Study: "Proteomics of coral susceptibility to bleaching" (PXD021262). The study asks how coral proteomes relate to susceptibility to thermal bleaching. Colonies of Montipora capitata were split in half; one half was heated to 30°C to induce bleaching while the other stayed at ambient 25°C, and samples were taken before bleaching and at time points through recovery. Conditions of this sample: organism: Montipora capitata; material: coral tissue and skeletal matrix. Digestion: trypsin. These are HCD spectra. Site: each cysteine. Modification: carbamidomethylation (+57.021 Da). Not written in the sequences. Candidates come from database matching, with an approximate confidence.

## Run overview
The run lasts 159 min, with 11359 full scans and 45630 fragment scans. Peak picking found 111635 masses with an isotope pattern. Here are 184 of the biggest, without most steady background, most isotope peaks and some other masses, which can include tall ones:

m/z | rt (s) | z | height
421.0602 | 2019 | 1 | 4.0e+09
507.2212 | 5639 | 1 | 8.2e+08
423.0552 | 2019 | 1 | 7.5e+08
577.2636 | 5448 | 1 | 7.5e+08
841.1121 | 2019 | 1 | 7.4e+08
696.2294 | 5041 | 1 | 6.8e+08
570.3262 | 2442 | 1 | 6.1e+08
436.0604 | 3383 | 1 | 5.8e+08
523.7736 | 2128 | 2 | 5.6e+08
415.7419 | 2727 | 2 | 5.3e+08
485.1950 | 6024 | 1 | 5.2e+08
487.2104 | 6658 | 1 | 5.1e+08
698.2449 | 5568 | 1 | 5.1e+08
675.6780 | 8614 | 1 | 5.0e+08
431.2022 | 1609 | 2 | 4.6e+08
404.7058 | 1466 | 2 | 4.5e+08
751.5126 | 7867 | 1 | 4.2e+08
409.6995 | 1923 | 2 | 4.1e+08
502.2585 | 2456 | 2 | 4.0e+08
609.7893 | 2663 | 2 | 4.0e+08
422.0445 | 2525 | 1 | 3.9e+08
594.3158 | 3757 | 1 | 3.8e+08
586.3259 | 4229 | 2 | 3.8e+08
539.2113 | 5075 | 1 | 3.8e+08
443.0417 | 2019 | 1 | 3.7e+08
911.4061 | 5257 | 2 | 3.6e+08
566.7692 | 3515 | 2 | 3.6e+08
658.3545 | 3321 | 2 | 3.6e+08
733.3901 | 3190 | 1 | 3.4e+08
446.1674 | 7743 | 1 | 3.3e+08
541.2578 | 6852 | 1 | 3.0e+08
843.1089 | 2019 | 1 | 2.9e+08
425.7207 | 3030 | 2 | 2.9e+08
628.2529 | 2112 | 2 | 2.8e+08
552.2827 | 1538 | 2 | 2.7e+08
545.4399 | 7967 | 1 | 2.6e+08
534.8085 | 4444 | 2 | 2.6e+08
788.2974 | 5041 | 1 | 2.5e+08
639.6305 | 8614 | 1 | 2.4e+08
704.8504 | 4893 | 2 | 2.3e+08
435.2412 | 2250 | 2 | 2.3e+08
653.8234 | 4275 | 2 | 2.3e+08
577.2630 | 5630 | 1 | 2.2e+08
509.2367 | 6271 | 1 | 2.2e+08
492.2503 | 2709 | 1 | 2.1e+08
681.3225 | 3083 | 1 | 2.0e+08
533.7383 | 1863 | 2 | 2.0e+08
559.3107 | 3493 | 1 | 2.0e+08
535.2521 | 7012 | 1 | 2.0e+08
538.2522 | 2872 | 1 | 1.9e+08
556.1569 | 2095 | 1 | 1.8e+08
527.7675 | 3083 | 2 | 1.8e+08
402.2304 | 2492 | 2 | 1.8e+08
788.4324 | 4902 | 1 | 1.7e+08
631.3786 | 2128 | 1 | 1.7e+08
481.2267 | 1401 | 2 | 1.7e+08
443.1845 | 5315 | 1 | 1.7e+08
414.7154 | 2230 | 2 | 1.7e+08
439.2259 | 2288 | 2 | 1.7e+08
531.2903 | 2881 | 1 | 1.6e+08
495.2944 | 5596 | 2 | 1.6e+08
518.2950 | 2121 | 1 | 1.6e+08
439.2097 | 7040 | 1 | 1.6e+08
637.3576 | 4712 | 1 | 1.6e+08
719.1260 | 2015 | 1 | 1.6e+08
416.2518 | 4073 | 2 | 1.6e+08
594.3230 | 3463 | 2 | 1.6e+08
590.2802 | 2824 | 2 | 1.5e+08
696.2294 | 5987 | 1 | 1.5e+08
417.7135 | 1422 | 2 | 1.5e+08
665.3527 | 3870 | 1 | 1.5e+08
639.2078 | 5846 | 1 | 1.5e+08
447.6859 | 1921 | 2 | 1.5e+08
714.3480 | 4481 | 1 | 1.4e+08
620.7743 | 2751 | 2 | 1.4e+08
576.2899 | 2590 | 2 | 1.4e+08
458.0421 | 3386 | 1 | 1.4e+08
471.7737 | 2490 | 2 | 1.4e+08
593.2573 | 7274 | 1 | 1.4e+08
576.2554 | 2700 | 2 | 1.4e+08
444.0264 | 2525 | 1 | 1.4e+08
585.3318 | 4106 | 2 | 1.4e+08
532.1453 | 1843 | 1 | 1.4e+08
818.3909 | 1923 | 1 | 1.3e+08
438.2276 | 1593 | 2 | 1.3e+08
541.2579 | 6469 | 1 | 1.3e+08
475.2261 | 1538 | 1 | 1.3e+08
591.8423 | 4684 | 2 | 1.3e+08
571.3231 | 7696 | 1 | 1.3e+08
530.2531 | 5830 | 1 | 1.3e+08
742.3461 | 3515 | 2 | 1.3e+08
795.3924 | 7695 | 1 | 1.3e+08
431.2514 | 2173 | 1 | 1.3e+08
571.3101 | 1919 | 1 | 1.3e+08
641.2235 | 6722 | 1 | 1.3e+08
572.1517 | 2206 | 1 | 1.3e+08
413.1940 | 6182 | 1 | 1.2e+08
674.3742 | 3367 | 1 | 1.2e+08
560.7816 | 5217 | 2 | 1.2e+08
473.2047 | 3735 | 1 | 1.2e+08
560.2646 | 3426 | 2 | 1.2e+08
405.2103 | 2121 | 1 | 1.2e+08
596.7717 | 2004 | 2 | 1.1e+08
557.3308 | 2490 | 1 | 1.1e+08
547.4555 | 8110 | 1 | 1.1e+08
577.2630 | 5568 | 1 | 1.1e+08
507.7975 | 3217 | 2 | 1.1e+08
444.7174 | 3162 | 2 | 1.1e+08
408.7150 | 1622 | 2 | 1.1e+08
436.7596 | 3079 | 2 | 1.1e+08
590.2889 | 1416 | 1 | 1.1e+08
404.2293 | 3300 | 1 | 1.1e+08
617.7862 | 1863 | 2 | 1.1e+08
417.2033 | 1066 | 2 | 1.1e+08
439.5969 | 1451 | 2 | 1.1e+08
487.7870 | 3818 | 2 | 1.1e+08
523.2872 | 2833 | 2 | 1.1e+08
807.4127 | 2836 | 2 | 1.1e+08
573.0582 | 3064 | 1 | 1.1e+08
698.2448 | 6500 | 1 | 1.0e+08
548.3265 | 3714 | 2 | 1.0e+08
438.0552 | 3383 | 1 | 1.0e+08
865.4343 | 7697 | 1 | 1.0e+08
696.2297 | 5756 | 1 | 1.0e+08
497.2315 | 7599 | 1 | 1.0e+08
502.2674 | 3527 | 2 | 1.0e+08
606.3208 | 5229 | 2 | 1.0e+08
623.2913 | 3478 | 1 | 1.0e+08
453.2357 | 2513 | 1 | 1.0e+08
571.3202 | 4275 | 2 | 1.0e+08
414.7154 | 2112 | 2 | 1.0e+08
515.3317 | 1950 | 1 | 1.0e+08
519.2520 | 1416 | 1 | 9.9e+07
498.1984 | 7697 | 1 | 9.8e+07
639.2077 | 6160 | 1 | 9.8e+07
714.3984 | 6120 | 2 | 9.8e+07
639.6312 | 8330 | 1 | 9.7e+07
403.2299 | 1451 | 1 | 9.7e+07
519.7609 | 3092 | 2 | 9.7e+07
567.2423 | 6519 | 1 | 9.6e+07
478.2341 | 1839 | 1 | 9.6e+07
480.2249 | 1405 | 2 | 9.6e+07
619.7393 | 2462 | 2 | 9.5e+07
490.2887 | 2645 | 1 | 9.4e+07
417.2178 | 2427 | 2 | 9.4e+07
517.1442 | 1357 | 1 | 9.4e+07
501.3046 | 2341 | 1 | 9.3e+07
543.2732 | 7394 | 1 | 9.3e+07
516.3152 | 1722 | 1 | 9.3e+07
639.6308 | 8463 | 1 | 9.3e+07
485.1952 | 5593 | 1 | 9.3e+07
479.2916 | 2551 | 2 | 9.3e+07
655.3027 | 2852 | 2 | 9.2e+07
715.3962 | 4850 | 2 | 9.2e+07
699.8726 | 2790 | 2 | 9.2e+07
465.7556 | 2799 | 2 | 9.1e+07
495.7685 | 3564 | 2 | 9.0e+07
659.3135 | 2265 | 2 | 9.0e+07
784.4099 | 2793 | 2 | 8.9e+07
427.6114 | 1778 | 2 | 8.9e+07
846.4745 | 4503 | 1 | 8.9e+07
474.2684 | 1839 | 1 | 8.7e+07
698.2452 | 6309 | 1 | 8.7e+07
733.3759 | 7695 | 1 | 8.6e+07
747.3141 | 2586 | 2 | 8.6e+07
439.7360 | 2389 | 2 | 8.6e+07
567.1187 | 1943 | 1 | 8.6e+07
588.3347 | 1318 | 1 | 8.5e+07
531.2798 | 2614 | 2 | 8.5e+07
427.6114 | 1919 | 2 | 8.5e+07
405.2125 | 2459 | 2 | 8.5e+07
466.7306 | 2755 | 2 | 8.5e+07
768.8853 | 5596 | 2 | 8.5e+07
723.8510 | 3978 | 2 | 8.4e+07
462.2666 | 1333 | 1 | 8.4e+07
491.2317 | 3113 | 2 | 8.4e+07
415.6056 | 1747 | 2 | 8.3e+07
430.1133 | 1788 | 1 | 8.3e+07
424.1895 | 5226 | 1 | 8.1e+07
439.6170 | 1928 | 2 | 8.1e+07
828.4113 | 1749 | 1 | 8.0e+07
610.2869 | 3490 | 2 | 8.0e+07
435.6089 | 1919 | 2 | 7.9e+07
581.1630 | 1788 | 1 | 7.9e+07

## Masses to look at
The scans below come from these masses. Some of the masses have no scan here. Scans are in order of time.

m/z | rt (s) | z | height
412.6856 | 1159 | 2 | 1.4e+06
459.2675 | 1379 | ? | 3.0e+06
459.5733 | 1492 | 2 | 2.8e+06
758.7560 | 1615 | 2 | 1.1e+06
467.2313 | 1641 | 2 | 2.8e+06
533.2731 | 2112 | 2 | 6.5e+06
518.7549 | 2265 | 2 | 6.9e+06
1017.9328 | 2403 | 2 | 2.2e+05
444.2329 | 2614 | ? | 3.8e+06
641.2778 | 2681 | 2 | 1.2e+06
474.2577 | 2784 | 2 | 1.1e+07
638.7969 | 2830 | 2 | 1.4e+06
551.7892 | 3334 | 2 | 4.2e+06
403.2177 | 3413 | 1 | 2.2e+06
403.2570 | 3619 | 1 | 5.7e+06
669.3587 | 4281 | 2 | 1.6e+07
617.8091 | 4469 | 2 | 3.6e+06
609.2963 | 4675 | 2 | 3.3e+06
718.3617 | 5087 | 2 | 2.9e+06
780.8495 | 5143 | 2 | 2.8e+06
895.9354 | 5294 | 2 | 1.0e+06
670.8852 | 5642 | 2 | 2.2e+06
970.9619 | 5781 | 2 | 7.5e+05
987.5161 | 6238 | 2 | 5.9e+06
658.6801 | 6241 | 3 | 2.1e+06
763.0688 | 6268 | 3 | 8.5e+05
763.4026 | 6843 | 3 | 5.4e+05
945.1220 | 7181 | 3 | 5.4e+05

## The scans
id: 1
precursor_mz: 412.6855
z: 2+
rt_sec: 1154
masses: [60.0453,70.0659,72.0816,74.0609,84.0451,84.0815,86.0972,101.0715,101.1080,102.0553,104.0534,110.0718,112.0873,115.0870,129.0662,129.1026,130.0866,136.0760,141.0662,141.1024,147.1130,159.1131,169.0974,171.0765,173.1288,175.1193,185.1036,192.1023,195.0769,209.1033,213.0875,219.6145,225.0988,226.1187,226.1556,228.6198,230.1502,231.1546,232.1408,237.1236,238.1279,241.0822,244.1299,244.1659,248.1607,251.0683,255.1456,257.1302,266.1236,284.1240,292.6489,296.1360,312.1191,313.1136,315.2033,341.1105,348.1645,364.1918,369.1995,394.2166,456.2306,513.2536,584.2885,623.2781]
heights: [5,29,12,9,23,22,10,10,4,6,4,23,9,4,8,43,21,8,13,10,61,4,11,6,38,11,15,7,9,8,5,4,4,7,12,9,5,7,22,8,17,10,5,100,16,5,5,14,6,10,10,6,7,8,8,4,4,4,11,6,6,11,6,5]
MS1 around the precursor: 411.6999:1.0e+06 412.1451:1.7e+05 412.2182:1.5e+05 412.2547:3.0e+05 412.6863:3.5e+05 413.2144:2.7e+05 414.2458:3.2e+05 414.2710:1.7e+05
Ions assigned: y1+ +R = 175.1193 | y2+ +G = 232.1408 | y3+ +H = 369.1995 | y4+ +S = 456.2306 | y4++ = 228.6198 | y5+ +G = 513.2536 | y5++ = 257.1302 | y6+ +A = 584.2885 | y6++ = 292.6489 | b2+ +[Gln->pyro-Glu]-QE = 241.0822 | b3+ +A = 312.1191 | y4-H2O++ = 219.6145 | y7-H2O++ = 348.1645 | a1+ = 84.0451 | a2+ = 213.0875 | a3+ = 284.1240 | imm. S = 60.0453 | imm. Q = 101.0715 | imm. E = 102.0553 | imm. H = 110.0718 | imm. R-NH3 = 112.0873
Candidate: [Gln->pyro-Glu]-QEAGSHGR (0.99)

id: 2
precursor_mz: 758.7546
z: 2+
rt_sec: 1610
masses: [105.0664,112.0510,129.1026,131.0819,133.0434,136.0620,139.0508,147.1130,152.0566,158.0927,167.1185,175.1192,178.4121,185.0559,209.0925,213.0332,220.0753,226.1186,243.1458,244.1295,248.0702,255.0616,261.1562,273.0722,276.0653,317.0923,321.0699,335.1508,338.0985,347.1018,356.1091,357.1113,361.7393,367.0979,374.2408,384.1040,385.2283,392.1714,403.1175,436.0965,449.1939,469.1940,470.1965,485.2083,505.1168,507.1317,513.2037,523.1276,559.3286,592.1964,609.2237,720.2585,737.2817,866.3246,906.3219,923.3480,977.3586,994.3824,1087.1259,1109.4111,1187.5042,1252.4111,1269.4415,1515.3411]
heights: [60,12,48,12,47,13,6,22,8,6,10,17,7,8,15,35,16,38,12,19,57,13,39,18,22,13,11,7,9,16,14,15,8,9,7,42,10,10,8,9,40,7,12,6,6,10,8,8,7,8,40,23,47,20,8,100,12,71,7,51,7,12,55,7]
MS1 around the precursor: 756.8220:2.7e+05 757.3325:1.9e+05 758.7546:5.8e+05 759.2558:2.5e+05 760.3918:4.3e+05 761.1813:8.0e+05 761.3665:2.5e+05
Ions assigned: y1+ +R = 175.1192 | y2+ +C = 335.1508 | y3+ +G = 392.1714 | y4+ +G = 449.1939 | y5+ +C = 609.2237 | y6+ +Q = 737.2817 | y7+ +E = 866.3246 | y8+ +G = 923.3480 | y9+ +A = 994.3824 | y10+ +D = 1109.4111 | y11+ +C = 1269.4415 | b2+ +SC = 248.0702 | b4+ +CD = 523.1276 | y1-NH3+ = 158.0927 | y5-NH3+ = 592.1964 | y6-NH3+ = 720.2585 | y8-NH3+ = 906.3219 | y9-NH3+ = 977.3586 | y11-NH3+ = 1252.4111 | b4-H2O+ = 505.1168 | a2+ = 220.0753 | internal CD = 276.0653 | internal CC = 321.0699 | internal CDA = 347.1018 | internal CCD = 436.0965 | internal CCDA = 507.1317 | imm. C(cam) = 133.0434
Candidate: SCCDAGEQCGGCR (0.99)

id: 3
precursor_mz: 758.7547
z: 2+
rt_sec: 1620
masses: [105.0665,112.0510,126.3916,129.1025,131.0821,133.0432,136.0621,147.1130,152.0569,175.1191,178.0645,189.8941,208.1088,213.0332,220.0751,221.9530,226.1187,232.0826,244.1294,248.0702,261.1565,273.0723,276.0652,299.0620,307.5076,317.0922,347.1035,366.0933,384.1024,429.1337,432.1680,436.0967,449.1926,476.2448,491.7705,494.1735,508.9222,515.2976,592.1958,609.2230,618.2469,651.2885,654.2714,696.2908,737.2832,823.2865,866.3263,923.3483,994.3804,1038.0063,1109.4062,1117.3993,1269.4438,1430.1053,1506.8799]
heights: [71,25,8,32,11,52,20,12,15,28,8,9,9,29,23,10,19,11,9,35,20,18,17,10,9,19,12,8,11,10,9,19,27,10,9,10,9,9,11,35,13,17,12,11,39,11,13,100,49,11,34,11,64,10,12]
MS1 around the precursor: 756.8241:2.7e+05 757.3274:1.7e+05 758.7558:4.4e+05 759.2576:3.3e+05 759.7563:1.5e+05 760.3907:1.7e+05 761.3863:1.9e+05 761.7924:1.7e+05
The same precursor as scan 2 and at about the same time. Shared peaks include that scan's y4+, y5+, y6+, y7+, y8+, y9+, y10+ and y11+.
Ions assigned: y1+ +R = 175.1191 | y4+ +GGC = 449.1926 | y5+ +C = 609.2230 | y6+ +Q = 737.2832 | y7+ +E = 866.3263 | y8+ +G = 923.3483 | y9+ +A = 994.3804 | y10+ +D = 1109.4062 | y11+ +C = 1269.4438 | b2+ +SC = 248.0702 | y4-NH3+ = 432.1680 | y5-NH3+ = 592.1958 | a2+ = 220.0751 | internal CD = 276.0652 | internal CDA = 347.1035 | internal CCD = 436.0967 | imm. C(cam) = 133.0432
Candidate: SCCDAGEQCGGCR (0.99)

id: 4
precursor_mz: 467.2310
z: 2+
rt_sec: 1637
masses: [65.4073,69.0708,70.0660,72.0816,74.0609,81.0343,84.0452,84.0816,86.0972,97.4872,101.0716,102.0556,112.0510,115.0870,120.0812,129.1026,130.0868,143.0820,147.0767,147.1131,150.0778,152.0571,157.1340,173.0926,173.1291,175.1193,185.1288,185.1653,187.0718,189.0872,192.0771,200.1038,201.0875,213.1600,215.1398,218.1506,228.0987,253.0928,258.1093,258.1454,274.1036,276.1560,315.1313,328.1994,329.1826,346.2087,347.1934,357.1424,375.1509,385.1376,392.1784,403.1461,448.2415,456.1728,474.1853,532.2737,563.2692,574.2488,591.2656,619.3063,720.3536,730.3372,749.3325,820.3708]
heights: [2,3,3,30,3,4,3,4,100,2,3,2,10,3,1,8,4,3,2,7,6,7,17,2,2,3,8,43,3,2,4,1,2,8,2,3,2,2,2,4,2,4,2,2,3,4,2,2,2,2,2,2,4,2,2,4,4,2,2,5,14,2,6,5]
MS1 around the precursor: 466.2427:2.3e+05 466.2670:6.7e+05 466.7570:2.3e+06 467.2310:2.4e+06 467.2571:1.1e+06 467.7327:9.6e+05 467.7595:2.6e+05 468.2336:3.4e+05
Ions assigned: y1+ +K = 147.1131 | y2+ +E = 276.1560 | y3+ +A = 347.1934 | y4+ +T = 448.2415 | y5+ +D = 563.2692 | y7+ +AD = 749.3325 | y8+ +A = 820.3708 | b2+ +IA = 185.1288 | y1-H2O+ = 129.1026 | y1-NH3+ = 130.0868 | y2-H2O+ = 258.1454 | y3-H2O+ = 329.1826 | a2+ = 157.1340 | internal AA-CO = 115.0870 | internal AA = 143.0820 | internal TA = 173.0926 | internal AD = 187.0718 | internal AE = 201.0875 | internal AAD = 258.1093 | internal ADDT = 403.1461 | imm. T = 74.0609 | imm. E-H2O = 84.0452 | imm. K-NH3 = 84.0816 | imm. L/I = 86.0972 | imm. E = 102.0556
Candidate: IAADDTAEK (0.98)

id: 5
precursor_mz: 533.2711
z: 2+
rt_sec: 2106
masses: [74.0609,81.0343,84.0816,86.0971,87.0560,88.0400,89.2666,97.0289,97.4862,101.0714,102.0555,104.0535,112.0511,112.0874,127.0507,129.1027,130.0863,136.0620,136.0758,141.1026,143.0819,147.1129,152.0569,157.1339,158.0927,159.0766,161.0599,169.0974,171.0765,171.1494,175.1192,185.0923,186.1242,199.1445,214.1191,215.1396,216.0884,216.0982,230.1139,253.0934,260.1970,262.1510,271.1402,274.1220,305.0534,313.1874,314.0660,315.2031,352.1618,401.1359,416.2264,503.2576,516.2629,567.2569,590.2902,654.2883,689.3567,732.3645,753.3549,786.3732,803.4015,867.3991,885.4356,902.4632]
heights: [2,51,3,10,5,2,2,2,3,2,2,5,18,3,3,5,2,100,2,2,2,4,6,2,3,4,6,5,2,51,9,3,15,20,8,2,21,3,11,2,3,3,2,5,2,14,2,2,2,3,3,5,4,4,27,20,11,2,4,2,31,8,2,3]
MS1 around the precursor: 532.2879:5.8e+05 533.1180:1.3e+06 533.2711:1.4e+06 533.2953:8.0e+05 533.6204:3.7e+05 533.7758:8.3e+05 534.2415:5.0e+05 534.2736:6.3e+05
Ions assigned: y1+ +R = 175.1192 | y2+ +S = 262.1510 | y5+ +SMS = 567.2569 | y6+ +S = 654.2883 | y7+ +V = 753.3549 | y8+ +N = 867.3991 | b2+ +VV = 199.1445 | b3+ +N = 313.1874 | y1-NH3+ = 158.0927 | a2+ = 171.1494 | imm. N = 87.0560 | imm. M = 104.0535 | imm. R-NH3 = 112.0874
Candidate: VVNVSSMSSR (0.99)

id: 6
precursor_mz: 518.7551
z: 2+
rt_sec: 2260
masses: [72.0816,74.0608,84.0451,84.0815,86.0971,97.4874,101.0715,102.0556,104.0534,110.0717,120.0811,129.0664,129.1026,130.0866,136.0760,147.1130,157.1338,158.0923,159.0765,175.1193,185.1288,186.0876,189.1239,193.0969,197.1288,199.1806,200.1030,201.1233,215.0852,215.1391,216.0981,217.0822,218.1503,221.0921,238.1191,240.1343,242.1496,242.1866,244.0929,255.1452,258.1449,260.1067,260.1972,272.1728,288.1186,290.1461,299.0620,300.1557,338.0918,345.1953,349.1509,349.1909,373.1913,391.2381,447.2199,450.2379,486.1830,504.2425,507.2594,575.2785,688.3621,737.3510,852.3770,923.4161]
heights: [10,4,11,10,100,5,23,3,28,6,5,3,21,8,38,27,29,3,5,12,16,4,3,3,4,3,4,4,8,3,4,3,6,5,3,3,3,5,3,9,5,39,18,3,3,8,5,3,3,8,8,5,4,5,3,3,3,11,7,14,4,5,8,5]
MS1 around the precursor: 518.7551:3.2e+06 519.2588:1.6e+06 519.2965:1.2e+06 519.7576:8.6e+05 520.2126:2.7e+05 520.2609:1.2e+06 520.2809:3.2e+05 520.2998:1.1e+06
Ions assigned: y1+ +K = 147.1130 | y2+ +A = 218.1503 | y3+ +M = 349.1909 | y4+ +T = 450.2379 | y5+ +G = 507.2594 | y7+ +TE = 737.3510 | y8+ +D = 852.3770 | y9+ +A = 923.4161 | b2+ +LA = 185.1288 | b3+ +D = 300.1557 | y1-H2O+ = 129.1026 | y1-NH3+ = 130.0866 | y2-NH3+ = 201.1233 | a2+ = 157.1338 | internal GT = 159.0765 | internal DT = 217.0822 | internal ADT = 288.1186 | imm. T = 74.0608 | imm. E-H2O = 84.0451 | imm. K-NH3 = 84.0815 | imm. L/I = 86.0971 | imm. E = 102.0556 | imm. M = 104.0534
Candidate: LADTEGTMAK (0.99)

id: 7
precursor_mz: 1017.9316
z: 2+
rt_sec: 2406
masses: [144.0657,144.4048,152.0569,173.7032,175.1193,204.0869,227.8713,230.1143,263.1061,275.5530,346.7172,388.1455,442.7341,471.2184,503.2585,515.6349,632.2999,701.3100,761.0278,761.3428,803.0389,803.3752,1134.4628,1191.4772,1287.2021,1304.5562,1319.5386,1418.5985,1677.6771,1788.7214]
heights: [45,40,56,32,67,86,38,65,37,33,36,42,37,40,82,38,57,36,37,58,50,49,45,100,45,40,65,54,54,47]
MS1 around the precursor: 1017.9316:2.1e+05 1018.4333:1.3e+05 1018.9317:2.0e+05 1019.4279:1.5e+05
Ions assigned: y1+ +R = 175.1193 | y5+ = 503.2585 | y6+ +E = 632.2999 | y7+ +E = 761.3428 | y10+ +DEE = 1134.4628 | y11+ +G = 1191.4772 | y12+ +Q = 1319.5386 | y13+ +V = 1418.5985 | y16+ +GSD = 1677.6771 | b2+ +TQ = 230.1143 | y17-NH3+ = 1788.7214 | internal QGSD = 388.1455
Candidate: TQQGSDVQGDEEEEGGVDR (0.99)

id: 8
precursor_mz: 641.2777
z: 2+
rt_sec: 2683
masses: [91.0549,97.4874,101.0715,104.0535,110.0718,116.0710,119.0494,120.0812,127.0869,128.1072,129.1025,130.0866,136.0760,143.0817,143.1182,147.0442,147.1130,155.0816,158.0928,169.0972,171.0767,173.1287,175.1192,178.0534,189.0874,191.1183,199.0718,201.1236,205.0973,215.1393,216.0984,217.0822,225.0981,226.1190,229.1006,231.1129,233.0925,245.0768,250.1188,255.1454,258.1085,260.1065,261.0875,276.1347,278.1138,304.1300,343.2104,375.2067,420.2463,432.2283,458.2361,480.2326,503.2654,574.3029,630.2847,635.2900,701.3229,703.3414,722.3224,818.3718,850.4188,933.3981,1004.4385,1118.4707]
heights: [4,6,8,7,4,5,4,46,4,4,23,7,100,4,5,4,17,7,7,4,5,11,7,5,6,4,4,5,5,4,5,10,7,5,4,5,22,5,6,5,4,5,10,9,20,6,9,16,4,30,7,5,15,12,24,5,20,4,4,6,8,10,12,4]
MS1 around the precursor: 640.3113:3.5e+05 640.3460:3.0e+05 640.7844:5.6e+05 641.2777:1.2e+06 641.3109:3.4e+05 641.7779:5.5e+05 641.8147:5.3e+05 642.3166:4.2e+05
Ions assigned: y1+ +K = 147.1130 | y3+ +PM = 375.2067 | y4+ +G = 432.2283 | y5+ +A = 503.2654 | y6+ +A = 574.3029 | y7+ +E = 703.3414 | y8+ +D = 818.3718 | y9+ +D = 933.3981 | y10+ +A = 1004.4385 | y11+ +N = 1118.4707 | b2+ +YN = 278.1138 | y1-H2O+ = 129.1025 | y1-NH3+ = 130.0866 | b2-H2O+ = 260.1065 | b2-NH3+ = 261.0875 | a2+ = 250.1188 | internal GP-CO = 127.0869 | internal AA = 143.0817 | internal GP = 155.0816 | internal DE-CO = 217.0822 | internal AGP = 226.1190 | internal PM = 229.1006 | internal DE = 245.0768 | imm. M = 104.0535 | imm. Y = 136.0760
Candidate: YNADDEAAGPMK (0.99)

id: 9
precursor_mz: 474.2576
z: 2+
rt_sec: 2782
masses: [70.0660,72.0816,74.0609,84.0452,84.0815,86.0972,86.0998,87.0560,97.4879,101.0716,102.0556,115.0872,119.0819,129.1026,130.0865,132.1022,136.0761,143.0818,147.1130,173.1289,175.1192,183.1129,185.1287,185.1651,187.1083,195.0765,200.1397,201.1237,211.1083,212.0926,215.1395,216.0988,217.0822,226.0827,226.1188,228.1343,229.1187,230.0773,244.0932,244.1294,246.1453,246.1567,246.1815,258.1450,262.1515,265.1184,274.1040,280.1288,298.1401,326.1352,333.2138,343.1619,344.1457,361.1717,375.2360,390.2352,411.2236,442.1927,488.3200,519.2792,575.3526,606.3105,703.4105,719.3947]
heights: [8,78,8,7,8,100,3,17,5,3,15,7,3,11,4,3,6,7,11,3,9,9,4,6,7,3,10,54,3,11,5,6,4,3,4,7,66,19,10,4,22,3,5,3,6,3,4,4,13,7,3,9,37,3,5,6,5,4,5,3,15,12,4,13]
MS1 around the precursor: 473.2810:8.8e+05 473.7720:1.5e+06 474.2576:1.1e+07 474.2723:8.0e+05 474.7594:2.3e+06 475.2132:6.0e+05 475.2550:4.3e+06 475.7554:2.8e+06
Ions assigned: y1+ +K = 147.1130 | y2+ +V = 246.1815 | y3+ +S = 333.2138 | y4+ +G = 390.2352 | y5+ +E = 519.2792 | y6+ +S = 606.3105 | y7+ +L = 719.3947 | b2+ +VE = 229.1187 | y1-H2O+ = 129.1026 | y1-NH3+ = 130.0865 | y4-NH3++ = 187.1083 | b2-H2O+ = 211.1083 | b4-H2O+ = 411.2236 | a2+ = 201.1237 | internal SE = 217.0822 | internal GSV-H2O = 226.1188 | internal GSV = 244.1294 | internal SEG = 274.1040 | imm. V = 72.0816 | imm. E-H2O = 84.0452 | imm. K-NH3 = 84.0815 | imm. L/I = 86.0972 | imm. E = 102.0556
Candidate: VELSEGSVK (0.99)

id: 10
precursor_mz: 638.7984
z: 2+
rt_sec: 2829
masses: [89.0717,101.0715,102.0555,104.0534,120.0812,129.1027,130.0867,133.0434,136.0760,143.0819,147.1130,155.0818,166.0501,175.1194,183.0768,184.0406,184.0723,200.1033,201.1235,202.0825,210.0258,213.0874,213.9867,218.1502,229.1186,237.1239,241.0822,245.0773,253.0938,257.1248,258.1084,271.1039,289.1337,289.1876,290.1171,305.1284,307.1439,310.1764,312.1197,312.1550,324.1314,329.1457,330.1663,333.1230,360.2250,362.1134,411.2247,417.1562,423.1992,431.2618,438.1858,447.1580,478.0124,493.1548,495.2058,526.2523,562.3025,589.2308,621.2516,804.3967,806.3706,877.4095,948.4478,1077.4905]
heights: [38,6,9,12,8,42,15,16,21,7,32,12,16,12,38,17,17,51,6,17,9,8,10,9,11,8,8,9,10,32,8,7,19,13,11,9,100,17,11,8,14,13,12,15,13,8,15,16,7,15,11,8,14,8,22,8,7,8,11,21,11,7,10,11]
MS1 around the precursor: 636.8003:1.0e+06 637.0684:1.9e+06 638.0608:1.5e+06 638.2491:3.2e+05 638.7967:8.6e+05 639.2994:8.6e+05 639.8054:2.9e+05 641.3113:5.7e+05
Ions assigned: y1+ +K = 147.1130 | y2+ +A = 218.1502 | y3+ +A = 289.1876 | y4+ +A = 360.2250 | y5+ +A = 431.2618 | y6+ +M = 562.3025 | y8+ +DE = 806.3706 | y9+ +A = 877.4095 | y10+ +A = 948.4478 | y11+ +E = 1077.4905 | b2+ +AQ = 200.1033 | b3+ +E = 329.1457 | y1-H2O+ = 129.1027 | y1-NH3+ = 130.0867 | y2-NH3+ = 201.1235 | b2-NH3+ = 183.0768 | b3-NH3+ = 312.1197 | internal AAD = 258.1084 | internal ADEM = 447.1580 | imm. Q = 101.0715 | imm. E = 102.0555 | imm. M = 104.0534
Candidate: AQEAADEMAAAAK (0.99)

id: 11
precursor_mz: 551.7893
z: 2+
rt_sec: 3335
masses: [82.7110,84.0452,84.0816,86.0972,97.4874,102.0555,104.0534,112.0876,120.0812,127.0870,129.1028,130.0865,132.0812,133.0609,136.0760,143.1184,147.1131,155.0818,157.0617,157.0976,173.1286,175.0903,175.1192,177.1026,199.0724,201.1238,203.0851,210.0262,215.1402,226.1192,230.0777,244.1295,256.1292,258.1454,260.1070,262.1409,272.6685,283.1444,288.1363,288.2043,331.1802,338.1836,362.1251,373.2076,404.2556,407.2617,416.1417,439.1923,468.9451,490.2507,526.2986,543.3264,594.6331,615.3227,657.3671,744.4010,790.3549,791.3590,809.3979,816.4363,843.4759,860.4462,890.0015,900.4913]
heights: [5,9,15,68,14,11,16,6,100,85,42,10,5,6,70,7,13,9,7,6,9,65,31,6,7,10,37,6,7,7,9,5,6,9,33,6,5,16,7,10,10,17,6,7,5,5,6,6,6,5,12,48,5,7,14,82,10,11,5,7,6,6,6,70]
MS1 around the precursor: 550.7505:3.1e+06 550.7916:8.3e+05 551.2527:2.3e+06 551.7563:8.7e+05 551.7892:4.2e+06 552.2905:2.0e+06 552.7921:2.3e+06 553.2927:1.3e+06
Ions assigned: y1+ +R = 175.1192 | y2+ +L = 288.2043 | y5+ +PSA = 543.3264 | y6+ +N = 657.3671 | y7+ +S = 744.4010 | y8+ +V = 843.4759 | y9+ +G = 900.4913 | b2+ +AM = 203.0851 | b3+ +G = 260.1070 | y5-NH3+ = 526.2986 | a2+ = 175.0903 | internal GV-CO = 129.1028 | internal GV = 157.0976 | internal GVS-H2O = 226.1192 | internal GVS = 244.1295 | internal PSA = 256.1292 | internal MGV = 288.1363 | imm. L/I = 86.0972 | imm. M = 104.0534 | imm. R-NH3 = 112.0876
Candidate: AMGVSNPSALR (0.99)

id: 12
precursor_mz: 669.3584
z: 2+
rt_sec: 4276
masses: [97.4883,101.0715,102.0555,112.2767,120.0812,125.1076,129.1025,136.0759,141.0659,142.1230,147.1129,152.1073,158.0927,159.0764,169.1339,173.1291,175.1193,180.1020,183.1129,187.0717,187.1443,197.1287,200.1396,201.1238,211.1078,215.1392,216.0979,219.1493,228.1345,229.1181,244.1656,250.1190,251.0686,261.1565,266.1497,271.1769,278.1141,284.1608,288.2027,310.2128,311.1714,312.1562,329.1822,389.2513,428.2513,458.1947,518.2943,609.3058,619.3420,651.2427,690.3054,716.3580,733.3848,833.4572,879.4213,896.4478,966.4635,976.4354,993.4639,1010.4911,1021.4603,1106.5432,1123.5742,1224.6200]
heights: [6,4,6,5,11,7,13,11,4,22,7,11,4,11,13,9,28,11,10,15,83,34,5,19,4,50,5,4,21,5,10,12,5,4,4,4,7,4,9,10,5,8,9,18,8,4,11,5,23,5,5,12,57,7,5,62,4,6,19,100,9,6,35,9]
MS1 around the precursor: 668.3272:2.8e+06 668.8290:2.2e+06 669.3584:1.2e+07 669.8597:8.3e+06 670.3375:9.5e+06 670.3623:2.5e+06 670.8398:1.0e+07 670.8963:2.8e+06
Ions assigned: y1+ +R = 175.1193 | y4+ +E[Methyl]TV = 518.2943 | y5+ +T = 619.3420 | y6+ +N = 733.3848 | y7+ +Y = 896.4478 | y8+ +N = 1010.4911 | y9+ +I = 1123.5742 | y10+ +T = 1224.6200 | b2+ +LT = 215.1392 | y1-NH3+ = 158.0927 | y6-NH3+ = 716.3580 | y7-NH3+ = 879.4213 | y8-NH3+ = 993.4639 | y9-NH3+ = 1106.5432 | b2-H2O+ = 197.1287 | b3-H2O+ = 310.2128 | a2+ = 187.1443 | internal TV-CO = 173.1291 | internal TV-H2O = 183.1129 | internal IN-CO = 200.1396 | internal TV = 201.1238 | internal NT = 216.0979 | internal IN = 228.1345 | internal NY-CO = 250.1190 | internal NY = 278.1141 | internal TIN-H2O = 311.1714 | internal TIN = 329.1822 | imm. Y = 136.0759
Candidate: LTINYNTE[Methyl]TVR (0.40); alternatively LTINYNTETVR[Methyl] (0.15)
The doubt is over which residue is modified.

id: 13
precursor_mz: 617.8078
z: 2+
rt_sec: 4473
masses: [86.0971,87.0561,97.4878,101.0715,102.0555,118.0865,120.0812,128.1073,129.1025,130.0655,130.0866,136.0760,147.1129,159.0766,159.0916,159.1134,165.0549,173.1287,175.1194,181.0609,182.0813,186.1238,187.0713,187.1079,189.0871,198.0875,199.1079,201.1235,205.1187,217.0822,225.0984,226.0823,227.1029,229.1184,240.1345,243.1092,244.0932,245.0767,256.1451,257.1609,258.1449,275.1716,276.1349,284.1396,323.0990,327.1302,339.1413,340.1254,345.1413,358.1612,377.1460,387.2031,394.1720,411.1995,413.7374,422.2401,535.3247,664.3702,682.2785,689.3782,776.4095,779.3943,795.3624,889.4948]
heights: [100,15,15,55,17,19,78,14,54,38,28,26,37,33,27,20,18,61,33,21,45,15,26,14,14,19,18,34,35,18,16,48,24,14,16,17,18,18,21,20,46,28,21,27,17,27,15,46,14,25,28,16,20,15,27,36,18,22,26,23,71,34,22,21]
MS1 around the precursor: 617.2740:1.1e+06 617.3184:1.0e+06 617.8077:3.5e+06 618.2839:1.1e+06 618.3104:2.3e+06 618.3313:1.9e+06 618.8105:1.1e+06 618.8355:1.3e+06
Ions assigned: y1+ +K = 147.1129 | y2+ +Q = 275.1716 | y3+ +F = 422.2401 | y4+ +L = 535.3247 | y5+ +E = 664.3702 | y6+ +D = 779.3943 | b2+ +QN = 243.1092 | y1-H2O+ = 129.1025 | y1-NH3+ = 130.0866 | y2-H2O+ = 257.1609 | y2-NH3+ = 258.1449 | b2-H2O+ = 225.0984 | b2-NH3+ = 226.0823 | b3-H2O+ = 339.1413 | b3-NH3+ = 340.1254 | b6-H2O+ = 682.2785 | b7-H2O+ = 795.3624 | a1+ = 101.0715 | internal DEL = 358.1612 | imm. L/I = 86.0971 | imm. N = 87.0561 | imm. E = 102.0555 | imm. F = 120.0812
Candidate: QNNVDELFQK (0.99)

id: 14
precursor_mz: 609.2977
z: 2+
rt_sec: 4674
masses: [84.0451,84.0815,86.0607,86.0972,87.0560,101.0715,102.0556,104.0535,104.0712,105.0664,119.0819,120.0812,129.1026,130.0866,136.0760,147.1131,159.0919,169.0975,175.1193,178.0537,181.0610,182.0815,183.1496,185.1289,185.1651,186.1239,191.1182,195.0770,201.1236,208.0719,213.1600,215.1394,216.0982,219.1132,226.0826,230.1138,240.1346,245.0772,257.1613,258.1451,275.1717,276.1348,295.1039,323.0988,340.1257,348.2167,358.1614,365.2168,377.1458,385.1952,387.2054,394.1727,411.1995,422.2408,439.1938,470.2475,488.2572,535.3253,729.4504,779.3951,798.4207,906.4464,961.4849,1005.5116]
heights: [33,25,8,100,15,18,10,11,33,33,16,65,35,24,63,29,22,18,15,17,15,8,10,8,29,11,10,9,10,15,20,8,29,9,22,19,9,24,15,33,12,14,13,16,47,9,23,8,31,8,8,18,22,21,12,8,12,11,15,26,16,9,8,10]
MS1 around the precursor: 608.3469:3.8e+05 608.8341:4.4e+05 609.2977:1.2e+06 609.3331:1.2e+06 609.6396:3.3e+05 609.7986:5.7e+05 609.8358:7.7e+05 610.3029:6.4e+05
Against scan 13, this peptide measures about 17.02 Da lighter. Recurring here: that scan's y1+, y2+, y3+, y4+ and y6+. Shifted by that mass: scan 13's b2+ to 226.0826.
Ions assigned: y1+ +K = 147.1131 | y2+ +Q = 275.1717 | y3+ +F = 422.2408 | y4+ +L = 535.3253 | y6+ +DE = 779.3951 | b2+ +[Gln->pyro-Glu]-QN = 226.0826 | b3+ +N = 340.1257 | b4+ +V = 439.1938 | y1-H2O+ = 129.1026 | y1-NH3+ = 130.0866 | y2-H2O+ = 257.1613 | y2-NH3+ = 258.1451 | b2-H2O+ = 208.0719 | b3-NH3+ = 323.0988 | a1+ = 84.0451 | a4+ = 411.1995 | internal DEL = 358.1614 | imm. K-NH3 = 84.0815 | imm. L/I = 86.0972 | imm. N = 87.0560 | imm. Q = 101.0715 | imm. E = 102.0556 | imm. F = 120.0812
Candidate: [Gln->pyro-Glu]-QNNVDELFQK (0.99)

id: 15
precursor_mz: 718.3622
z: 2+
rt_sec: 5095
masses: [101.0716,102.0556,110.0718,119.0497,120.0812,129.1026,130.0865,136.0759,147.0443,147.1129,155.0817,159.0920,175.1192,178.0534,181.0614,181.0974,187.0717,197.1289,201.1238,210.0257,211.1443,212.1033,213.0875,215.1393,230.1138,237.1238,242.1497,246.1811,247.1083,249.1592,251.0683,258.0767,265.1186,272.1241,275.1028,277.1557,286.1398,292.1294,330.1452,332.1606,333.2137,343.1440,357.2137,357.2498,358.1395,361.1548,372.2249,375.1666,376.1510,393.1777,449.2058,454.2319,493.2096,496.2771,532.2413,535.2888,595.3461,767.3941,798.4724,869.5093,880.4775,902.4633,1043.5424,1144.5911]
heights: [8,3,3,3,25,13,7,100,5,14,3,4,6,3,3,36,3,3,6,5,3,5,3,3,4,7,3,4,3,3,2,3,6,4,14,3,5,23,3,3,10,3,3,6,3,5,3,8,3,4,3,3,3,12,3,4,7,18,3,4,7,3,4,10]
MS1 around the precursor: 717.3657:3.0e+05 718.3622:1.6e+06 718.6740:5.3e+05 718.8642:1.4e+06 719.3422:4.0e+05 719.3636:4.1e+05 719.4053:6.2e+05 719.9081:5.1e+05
Ions assigned: y1+ +K = 147.1129 | y2+ +V = 246.1811 | y3+ +S = 333.2137 | y4+ +Y = 496.2771 | y5+ +V = 595.3461 | y7+ +GD = 767.3941 | y8+ +L = 880.4775 | y9+ +Y = 1043.5424 | y10+ +T = 1144.5911 | b2+ +YQ = 292.1294 | b3+ +T = 393.1777 | y1-H2O+ = 129.1026 | y1-NH3+ = 130.0865 | b2-NH3+ = 275.1028 | b3-H2O+ = 375.1666 | b3-NH3+ = 376.1510 | internal QT-H2O = 212.1033 | internal QT = 230.1138 | internal TY-CO = 237.1238 | internal TY-H2O = 247.1083 | internal YL-CO = 249.1592 | internal TY = 265.1186 | internal GDV = 272.1241 | internal YL = 277.1557 | internal LGD = 286.1398 | internal YLGD = 449.2058 | imm. Q = 101.0716 | imm. Y = 136.0759
Candidate: YQTYLGDVYSVK (0.99)

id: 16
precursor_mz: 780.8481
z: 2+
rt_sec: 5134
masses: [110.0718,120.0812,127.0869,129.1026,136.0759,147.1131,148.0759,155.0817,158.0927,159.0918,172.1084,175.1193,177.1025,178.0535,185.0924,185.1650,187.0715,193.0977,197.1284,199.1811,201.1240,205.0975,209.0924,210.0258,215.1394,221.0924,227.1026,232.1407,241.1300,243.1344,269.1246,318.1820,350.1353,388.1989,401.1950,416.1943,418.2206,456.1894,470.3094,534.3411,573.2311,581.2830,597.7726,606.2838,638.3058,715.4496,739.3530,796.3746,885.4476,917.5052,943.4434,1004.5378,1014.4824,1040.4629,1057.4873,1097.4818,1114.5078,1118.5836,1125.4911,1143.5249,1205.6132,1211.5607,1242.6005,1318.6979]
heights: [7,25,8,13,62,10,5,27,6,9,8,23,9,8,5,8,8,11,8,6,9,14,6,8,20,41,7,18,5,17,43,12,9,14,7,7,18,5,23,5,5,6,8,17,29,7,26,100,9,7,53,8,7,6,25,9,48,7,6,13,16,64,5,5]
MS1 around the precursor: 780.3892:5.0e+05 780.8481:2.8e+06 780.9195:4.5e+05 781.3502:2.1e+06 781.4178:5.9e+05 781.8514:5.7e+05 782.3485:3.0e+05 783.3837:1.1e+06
Ions assigned: y1+ +R = 175.1193 | y2+ +G = 232.1407 | y3+ +W = 418.2206 | y4+ +Y = 581.2830 | y5+ +G = 638.3058 | y6+ +T = 739.3530 | y7+ +G = 796.3746 | y8+ +F = 943.4434 | y9+ +N = 1057.4873 | y10+ +G = 1114.5078 | y11+ +P = 1211.5607 | y11++ = 606.2838 | b2+ +YG = 221.0924 | b3+ +E = 350.1353 | y1-NH3+ = 158.0927 | y3-NH3+ = 401.1950 | y9-NH3+ = 1040.4629 | y10-NH3+ = 1097.4818 | y11-NH3++ = 597.7726 | a2+ = 193.0977 | internal PG-CO = 127.0869 | internal PG = 155.0817 | internal FG-CO = 177.1025 | internal GE = 187.0715 | internal FG = 205.0975 | internal EP-H2O = 209.0924 | internal EP = 227.1026 | internal PGN = 269.1246 | internal PGNF = 416.1943 | imm. F = 120.0812 | imm. Y = 136.0759 | imm. W = 159.0918
Candidate: YGEPGNFGTGYWGR (0.99)

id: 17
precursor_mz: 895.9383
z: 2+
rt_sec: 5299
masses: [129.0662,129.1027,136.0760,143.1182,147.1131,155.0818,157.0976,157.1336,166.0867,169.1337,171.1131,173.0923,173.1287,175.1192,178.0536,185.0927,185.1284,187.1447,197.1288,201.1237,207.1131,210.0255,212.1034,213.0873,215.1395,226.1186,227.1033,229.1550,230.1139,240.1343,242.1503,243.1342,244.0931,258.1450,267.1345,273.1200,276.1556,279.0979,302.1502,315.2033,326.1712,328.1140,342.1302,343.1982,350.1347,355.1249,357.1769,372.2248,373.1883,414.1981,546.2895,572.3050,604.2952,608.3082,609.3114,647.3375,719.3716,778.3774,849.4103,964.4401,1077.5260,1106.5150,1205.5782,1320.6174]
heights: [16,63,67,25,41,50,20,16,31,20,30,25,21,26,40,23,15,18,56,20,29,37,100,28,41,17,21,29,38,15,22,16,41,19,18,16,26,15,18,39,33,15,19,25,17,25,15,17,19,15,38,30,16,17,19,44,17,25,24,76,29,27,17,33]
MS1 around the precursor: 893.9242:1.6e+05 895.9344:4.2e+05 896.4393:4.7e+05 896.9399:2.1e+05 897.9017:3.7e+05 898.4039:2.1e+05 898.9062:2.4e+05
Ions assigned: y1+ +K = 147.1131 | y2+ +E = 276.1556 | y5+ +GNV = 546.2895 | y6+ +T = 647.3375 | y7+ +M = 778.3774 | y8+ +A = 849.4103 | y9+ +D = 964.4401 | y10+ +I = 1077.5260 | y11+ +Q = 1205.5782 | y12+ +D = 1320.6174 | b2+ +AT = 173.0923 | b3+ +G = 230.1139 | b4+ +L = 343.1982 | y1-H2O+ = 129.1027 | y2-H2O+ = 258.1450 | b2-H2O+ = 155.0818 | b3-H2O+ = 212.1034 | a4+ = 315.2033 | internal TGN = 273.1200 | internal LQD = 357.1769 | internal GLQD = 414.1981
Candidate: ATGLQDQIDAMTGNVEK (0.99)

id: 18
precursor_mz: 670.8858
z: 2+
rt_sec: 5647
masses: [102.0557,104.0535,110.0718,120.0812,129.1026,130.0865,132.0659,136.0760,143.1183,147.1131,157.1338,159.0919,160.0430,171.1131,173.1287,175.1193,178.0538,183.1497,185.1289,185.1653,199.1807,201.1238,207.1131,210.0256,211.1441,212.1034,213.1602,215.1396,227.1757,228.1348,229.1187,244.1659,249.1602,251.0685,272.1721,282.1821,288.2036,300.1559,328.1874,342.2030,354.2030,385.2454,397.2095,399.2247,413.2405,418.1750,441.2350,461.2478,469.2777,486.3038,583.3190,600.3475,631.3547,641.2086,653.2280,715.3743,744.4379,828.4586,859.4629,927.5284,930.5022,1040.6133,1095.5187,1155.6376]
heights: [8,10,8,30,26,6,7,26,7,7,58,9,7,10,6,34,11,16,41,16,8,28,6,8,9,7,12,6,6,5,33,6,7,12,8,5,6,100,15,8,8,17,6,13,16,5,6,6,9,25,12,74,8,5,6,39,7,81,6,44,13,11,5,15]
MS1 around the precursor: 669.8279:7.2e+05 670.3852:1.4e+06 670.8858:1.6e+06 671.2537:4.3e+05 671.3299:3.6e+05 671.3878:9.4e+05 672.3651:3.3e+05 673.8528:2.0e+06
Ions assigned: y1+ +R = 175.1193 | y2+ +I = 288.2036 | y4+ +PT = 486.3038 | y5+ +N = 600.3475 | y6+ +D = 715.3743 | y7+ +L = 828.4586 | y8+ +V = 927.5284 | y9+ +L = 1040.6133 | y10+ +D = 1155.6376 | b2+ +AL = 185.1289 | b3+ +D = 300.1559 | b4+ +L = 413.2405 | y4-NH3+ = 469.2777 | y5-NH3+ = 583.3190 | a2+ = 157.1338 | a4+ = 385.2454 | internal LV-CO = 185.1653 | internal LD-CO = 201.1238 | internal NP = 212.1034 | internal LV = 213.1602 | internal TI = 215.1396 | internal LD = 229.1187 | internal DLV = 328.1874 | internal LDL = 342.2030
Candidate: ALDLVLDNPTIR at M+1 (0.99)

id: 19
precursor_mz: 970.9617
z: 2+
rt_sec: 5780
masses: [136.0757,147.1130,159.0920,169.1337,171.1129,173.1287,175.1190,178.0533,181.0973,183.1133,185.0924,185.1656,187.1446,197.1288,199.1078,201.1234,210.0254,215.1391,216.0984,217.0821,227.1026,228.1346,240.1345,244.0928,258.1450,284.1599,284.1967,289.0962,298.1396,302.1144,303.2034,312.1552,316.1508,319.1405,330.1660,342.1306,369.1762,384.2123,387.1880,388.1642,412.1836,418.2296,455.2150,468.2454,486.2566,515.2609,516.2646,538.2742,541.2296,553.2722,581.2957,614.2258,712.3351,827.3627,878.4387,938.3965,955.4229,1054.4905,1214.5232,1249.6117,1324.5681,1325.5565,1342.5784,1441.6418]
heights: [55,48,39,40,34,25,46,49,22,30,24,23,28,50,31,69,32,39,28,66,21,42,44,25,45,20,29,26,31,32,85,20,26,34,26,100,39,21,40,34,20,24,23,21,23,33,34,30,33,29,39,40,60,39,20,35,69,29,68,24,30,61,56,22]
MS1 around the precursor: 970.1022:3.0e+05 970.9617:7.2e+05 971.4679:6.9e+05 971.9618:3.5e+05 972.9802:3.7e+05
Ions assigned: y1+ +K = 147.1130 | y3+ +GV = 303.2034 | y4+ +N[Deamidated] = 418.2296 | y5+ +Y = 581.2957 | y6+ +M = 712.3351 | y7+ +D = 827.3627 | y8+ +Q = 955.4229 | y9+ +V = 1054.4905 | y10+ +C = 1214.5232 | y11+ +Q = 1342.5784 | y12+ +V = 1441.6418 | b2+ +LG = 171.1129 | b3+ +L = 284.1967 | y8-NH3+ = 938.3965 | y11-H2O+ = 1324.5681 | y11-NH3+ = 1325.5565 | internal GLS-H2O = 240.1345 | internal GLS = 258.1450 | internal SEV-H2O = 298.1396 | internal LSE-H2O = 312.1552 | internal SEV = 316.1508 | internal LSE = 330.1660 | internal GLSE = 387.1880 | internal VQC = 388.1642 | imm. Y = 136.0757
Candidate: LGLSEVQCVQDMYN[Deamidated]GVK (0.99)

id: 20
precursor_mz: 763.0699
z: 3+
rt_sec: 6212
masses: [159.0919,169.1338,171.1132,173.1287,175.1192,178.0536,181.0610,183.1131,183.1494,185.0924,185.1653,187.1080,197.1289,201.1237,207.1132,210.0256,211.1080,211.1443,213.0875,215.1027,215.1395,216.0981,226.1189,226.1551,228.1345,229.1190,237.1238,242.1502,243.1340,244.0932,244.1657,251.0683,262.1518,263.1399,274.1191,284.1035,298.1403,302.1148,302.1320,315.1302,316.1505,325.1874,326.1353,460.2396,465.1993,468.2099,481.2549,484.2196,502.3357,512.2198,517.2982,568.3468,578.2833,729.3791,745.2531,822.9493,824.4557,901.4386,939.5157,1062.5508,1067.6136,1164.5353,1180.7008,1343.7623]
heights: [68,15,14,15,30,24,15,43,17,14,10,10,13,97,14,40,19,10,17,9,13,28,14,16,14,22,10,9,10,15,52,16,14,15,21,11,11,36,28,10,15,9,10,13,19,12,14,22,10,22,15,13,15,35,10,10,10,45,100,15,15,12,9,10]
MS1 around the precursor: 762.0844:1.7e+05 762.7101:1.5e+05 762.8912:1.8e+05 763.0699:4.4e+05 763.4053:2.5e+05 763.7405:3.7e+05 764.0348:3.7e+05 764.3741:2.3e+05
Ions assigned: y2+ +PK = 244.1657 | y5+ +TTA = 517.2982 | y7+ +PD = 729.3791 | y9+ +PL = 939.5157 | y10+ +K = 1067.6136 | y11+ +L = 1180.7008 | y12+ +Y = 1343.7623 | y15++ +SDV = 822.9493 | b2+ +EV = 229.1190 | y2-H2O+ = 226.1551 | y8-H2O+ = 824.4557 | b2-H2O+ = 211.1080 | b3-H2O+ = 326.1353 | b4-H2O+ = 512.2198 | a2+ = 201.1237 | a3+ = 316.1505 | internal SDVY = 465.1993 | imm. W = 159.0919
Candidate: EVDWLSDVYLKPLPDTTAPK (0.90)

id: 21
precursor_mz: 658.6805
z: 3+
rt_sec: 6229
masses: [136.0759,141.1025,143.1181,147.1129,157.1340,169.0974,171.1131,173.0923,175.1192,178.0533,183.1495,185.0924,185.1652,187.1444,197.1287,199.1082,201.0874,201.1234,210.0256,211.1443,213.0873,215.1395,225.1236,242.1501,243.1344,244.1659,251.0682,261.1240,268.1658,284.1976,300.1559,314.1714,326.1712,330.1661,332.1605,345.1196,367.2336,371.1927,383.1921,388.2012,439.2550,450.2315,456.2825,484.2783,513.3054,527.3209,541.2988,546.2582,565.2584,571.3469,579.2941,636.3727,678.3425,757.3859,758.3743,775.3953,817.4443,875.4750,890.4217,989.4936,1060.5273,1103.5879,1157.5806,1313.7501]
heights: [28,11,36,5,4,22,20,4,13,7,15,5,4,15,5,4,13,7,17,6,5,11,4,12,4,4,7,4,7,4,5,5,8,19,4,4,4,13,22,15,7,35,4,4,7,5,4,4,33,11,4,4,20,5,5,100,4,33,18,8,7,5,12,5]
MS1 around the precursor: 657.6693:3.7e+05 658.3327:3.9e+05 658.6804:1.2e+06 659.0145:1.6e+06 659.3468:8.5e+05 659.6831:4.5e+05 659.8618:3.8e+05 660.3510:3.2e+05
Ions assigned: y1+ +R = 175.1192 | y4+ +STS = 450.2315 | y5+ +D = 565.2584 | y6+ +L = 678.3425 | y7+ +P = 775.3953 | y7++ = 388.2012 | y8+ +D = 890.4217 | y9+ +V = 989.4936 | y10+ +A = 1060.5273 | y11+ +P = 1157.5806 | y11++ = 579.2941 | b2+ +GI = 171.1131 | b3+ +A = 242.1501 | b4+ +E = 371.1927 | b5+ +L = 484.2783 | b6+ +G = 541.2988 | b8+ +IY = 817.4443 | y7-H2O+ = 757.3859 | y7-NH3+ = 758.3743 | b7-H2O+ = 636.3727 | a2+ = 143.1181 | a5+ = 456.2825 | a6+ = 513.3054 | internal PA-CO = 141.1025 | internal PA = 169.0974 | internal AE-CO = 173.0923 | internal PL-CO = 183.1495 | internal DP-CO = 185.0924 | internal AE = 201.0874 | internal PL = 211.1443 | internal DP = 213.0873 | internal EL-CO = 215.1395 | internal EL-H2O = 225.1236 | internal EL = 243.1344 | internal YP = 261.1240 | internal PAV = 268.1658 | internal LGI = 284.1976 | internal ELG = 300.1559 | internal IAE = 314.1714 | internal DPL = 326.1712 | internal YPA = 332.1605 | internal PAVD = 383.1921 | imm. Y = 136.0759
Candidate: GIAELGIYPAVDPLDSTSR (0.99)

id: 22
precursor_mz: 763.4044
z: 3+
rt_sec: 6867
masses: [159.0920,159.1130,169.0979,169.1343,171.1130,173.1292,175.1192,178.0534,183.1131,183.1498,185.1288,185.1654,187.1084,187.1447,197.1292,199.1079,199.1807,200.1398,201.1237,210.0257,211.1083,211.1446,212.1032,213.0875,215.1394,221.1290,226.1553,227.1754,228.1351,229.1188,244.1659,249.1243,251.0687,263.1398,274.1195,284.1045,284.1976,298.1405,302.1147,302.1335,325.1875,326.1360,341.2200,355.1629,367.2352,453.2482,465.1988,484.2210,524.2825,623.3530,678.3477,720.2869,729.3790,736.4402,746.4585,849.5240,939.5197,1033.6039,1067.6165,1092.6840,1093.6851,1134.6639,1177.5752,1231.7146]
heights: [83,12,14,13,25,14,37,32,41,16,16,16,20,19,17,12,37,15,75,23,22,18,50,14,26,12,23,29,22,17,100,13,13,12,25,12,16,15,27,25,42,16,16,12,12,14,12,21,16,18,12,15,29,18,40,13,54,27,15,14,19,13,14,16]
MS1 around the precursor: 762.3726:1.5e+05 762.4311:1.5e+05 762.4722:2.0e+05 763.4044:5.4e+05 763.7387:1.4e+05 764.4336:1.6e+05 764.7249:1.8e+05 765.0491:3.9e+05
Ions assigned: y2+ +PK = 244.1659 | y7+ = 729.3790 | y9+ +PL = 939.5197 | y10+ +K = 1067.6165 | b2+ +EV = 229.1188 | y2-H2O+ = 226.1553 | b2-H2O+ = 211.1083 | b3-H2O+ = 326.1360 | a2+ = 201.1237 | internal SDV = 302.1335 | internal SDVY = 465.1988 | imm. W = 159.0920
Candidate: EVDWLSDVYLKPLPDTTAPK at M+1 (0.90)

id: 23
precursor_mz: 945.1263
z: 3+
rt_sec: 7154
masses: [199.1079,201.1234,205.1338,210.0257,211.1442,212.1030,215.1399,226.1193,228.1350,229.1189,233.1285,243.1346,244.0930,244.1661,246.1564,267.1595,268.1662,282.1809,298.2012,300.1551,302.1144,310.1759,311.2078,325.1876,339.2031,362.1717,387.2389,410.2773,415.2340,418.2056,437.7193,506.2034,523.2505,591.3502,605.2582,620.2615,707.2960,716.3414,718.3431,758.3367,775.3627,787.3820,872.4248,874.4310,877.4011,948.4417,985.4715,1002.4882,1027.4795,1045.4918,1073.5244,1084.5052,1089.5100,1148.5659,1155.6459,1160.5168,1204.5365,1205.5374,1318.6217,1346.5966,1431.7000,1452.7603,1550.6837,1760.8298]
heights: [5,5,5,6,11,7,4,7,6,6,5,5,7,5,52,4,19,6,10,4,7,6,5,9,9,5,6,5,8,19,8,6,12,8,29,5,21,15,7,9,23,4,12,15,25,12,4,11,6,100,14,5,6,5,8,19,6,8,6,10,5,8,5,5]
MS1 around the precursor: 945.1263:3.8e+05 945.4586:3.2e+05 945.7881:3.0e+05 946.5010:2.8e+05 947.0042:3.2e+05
Ions assigned: y2+ +AR = 246.1564 | y4+ +GD = 418.2056 | y6+ +SD = 620.2615 | y7+ +S = 707.2960 | y9+ +GL = 877.4011 | y10+ +A = 948.4417 | y11+ +P = 1045.4918 | y11++ = 523.2505 | y12+ +D = 1160.5168 | y13+ +W = 1346.5966 | y15+ +GF = 1550.6837 | y17+ +PL = 1760.8298 | b3+ +AFE[Methyl] = 362.1717 | b5+ +NE = 605.2582 | b6+ +L = 718.3431 | b7+ +G = 775.3627 | b8+ +V = 874.4310 | b9+ +Q = 1002.4882 | b10+ +A = 1073.5244 | y11-H2O+ = 1027.4795 | b7-NH3+ = 758.3367 | b9-NH3+ = 985.4715 | internal LS = 201.1234 | internal PL = 211.1442 | internal EL-CO = 215.1399 | internal PAG = 226.1193 | internal VQ = 228.1350 | internal EL = 243.1346 | internal NE = 244.0930 | internal PLG = 268.1662 | internal APL = 282.1809 | internal ELG = 300.1551 | internal WD = 302.1144 | internal APLG = 339.2031 | internal PLGF = 415.2340 | internal GFWD = 506.2034 | internal PLGFWD = 716.3414
Candidate: AFE[Methyl]NELGVQAPLGFWDPAGLSSDGDAR (0.60)

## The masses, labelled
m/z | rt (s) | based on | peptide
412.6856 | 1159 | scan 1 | [Gln->pyro-Glu]-QEAGSHGR
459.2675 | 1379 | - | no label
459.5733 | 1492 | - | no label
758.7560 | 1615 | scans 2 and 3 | SCCDAGEQCGGCR
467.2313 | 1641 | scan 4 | IAADDTAEK
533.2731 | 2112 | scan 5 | VVNVSSMSSR
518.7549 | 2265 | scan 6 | LADTEGTMAK
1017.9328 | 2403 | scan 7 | TQQGSDVQGDEEEEGGVDR
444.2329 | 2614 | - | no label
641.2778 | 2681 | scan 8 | YNADDEAAGPMK
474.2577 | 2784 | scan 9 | VELSEGSVK
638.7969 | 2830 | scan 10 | AQEAADEMAAAAK
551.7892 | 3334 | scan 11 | AMGVSNPSALR
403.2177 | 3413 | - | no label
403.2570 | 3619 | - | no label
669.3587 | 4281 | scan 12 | LTINYNTE[Methyl]TVR (only a guess)
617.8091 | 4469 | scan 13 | QNNVDELFQK
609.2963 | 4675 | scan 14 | [Gln->pyro-Glu]-QNNVDELFQK
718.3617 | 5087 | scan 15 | YQTYLGDVYSVK
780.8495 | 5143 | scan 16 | YGEPGNFGTGYWGR
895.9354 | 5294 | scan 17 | ATGLQDQIDAMTGNVEK
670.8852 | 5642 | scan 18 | ALDLVLDNPTIR at M+1
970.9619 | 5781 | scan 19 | LGLSEVQCVQDMYN[Deamidated]GVK
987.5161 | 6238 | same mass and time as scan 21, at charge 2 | GIAELGIYPAVDPLDSTSR
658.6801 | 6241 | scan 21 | GIAELGIYPAVDPLDSTSR
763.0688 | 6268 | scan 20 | EVDWLSDVYLKPLPDTTAPK
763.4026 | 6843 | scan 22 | EVDWLSDVYLKPLPDTTAPK at M+1
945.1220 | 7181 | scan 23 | AFE[Methyl]NELGVQAPLGFWDPAGLSSDGDAR (uncertain)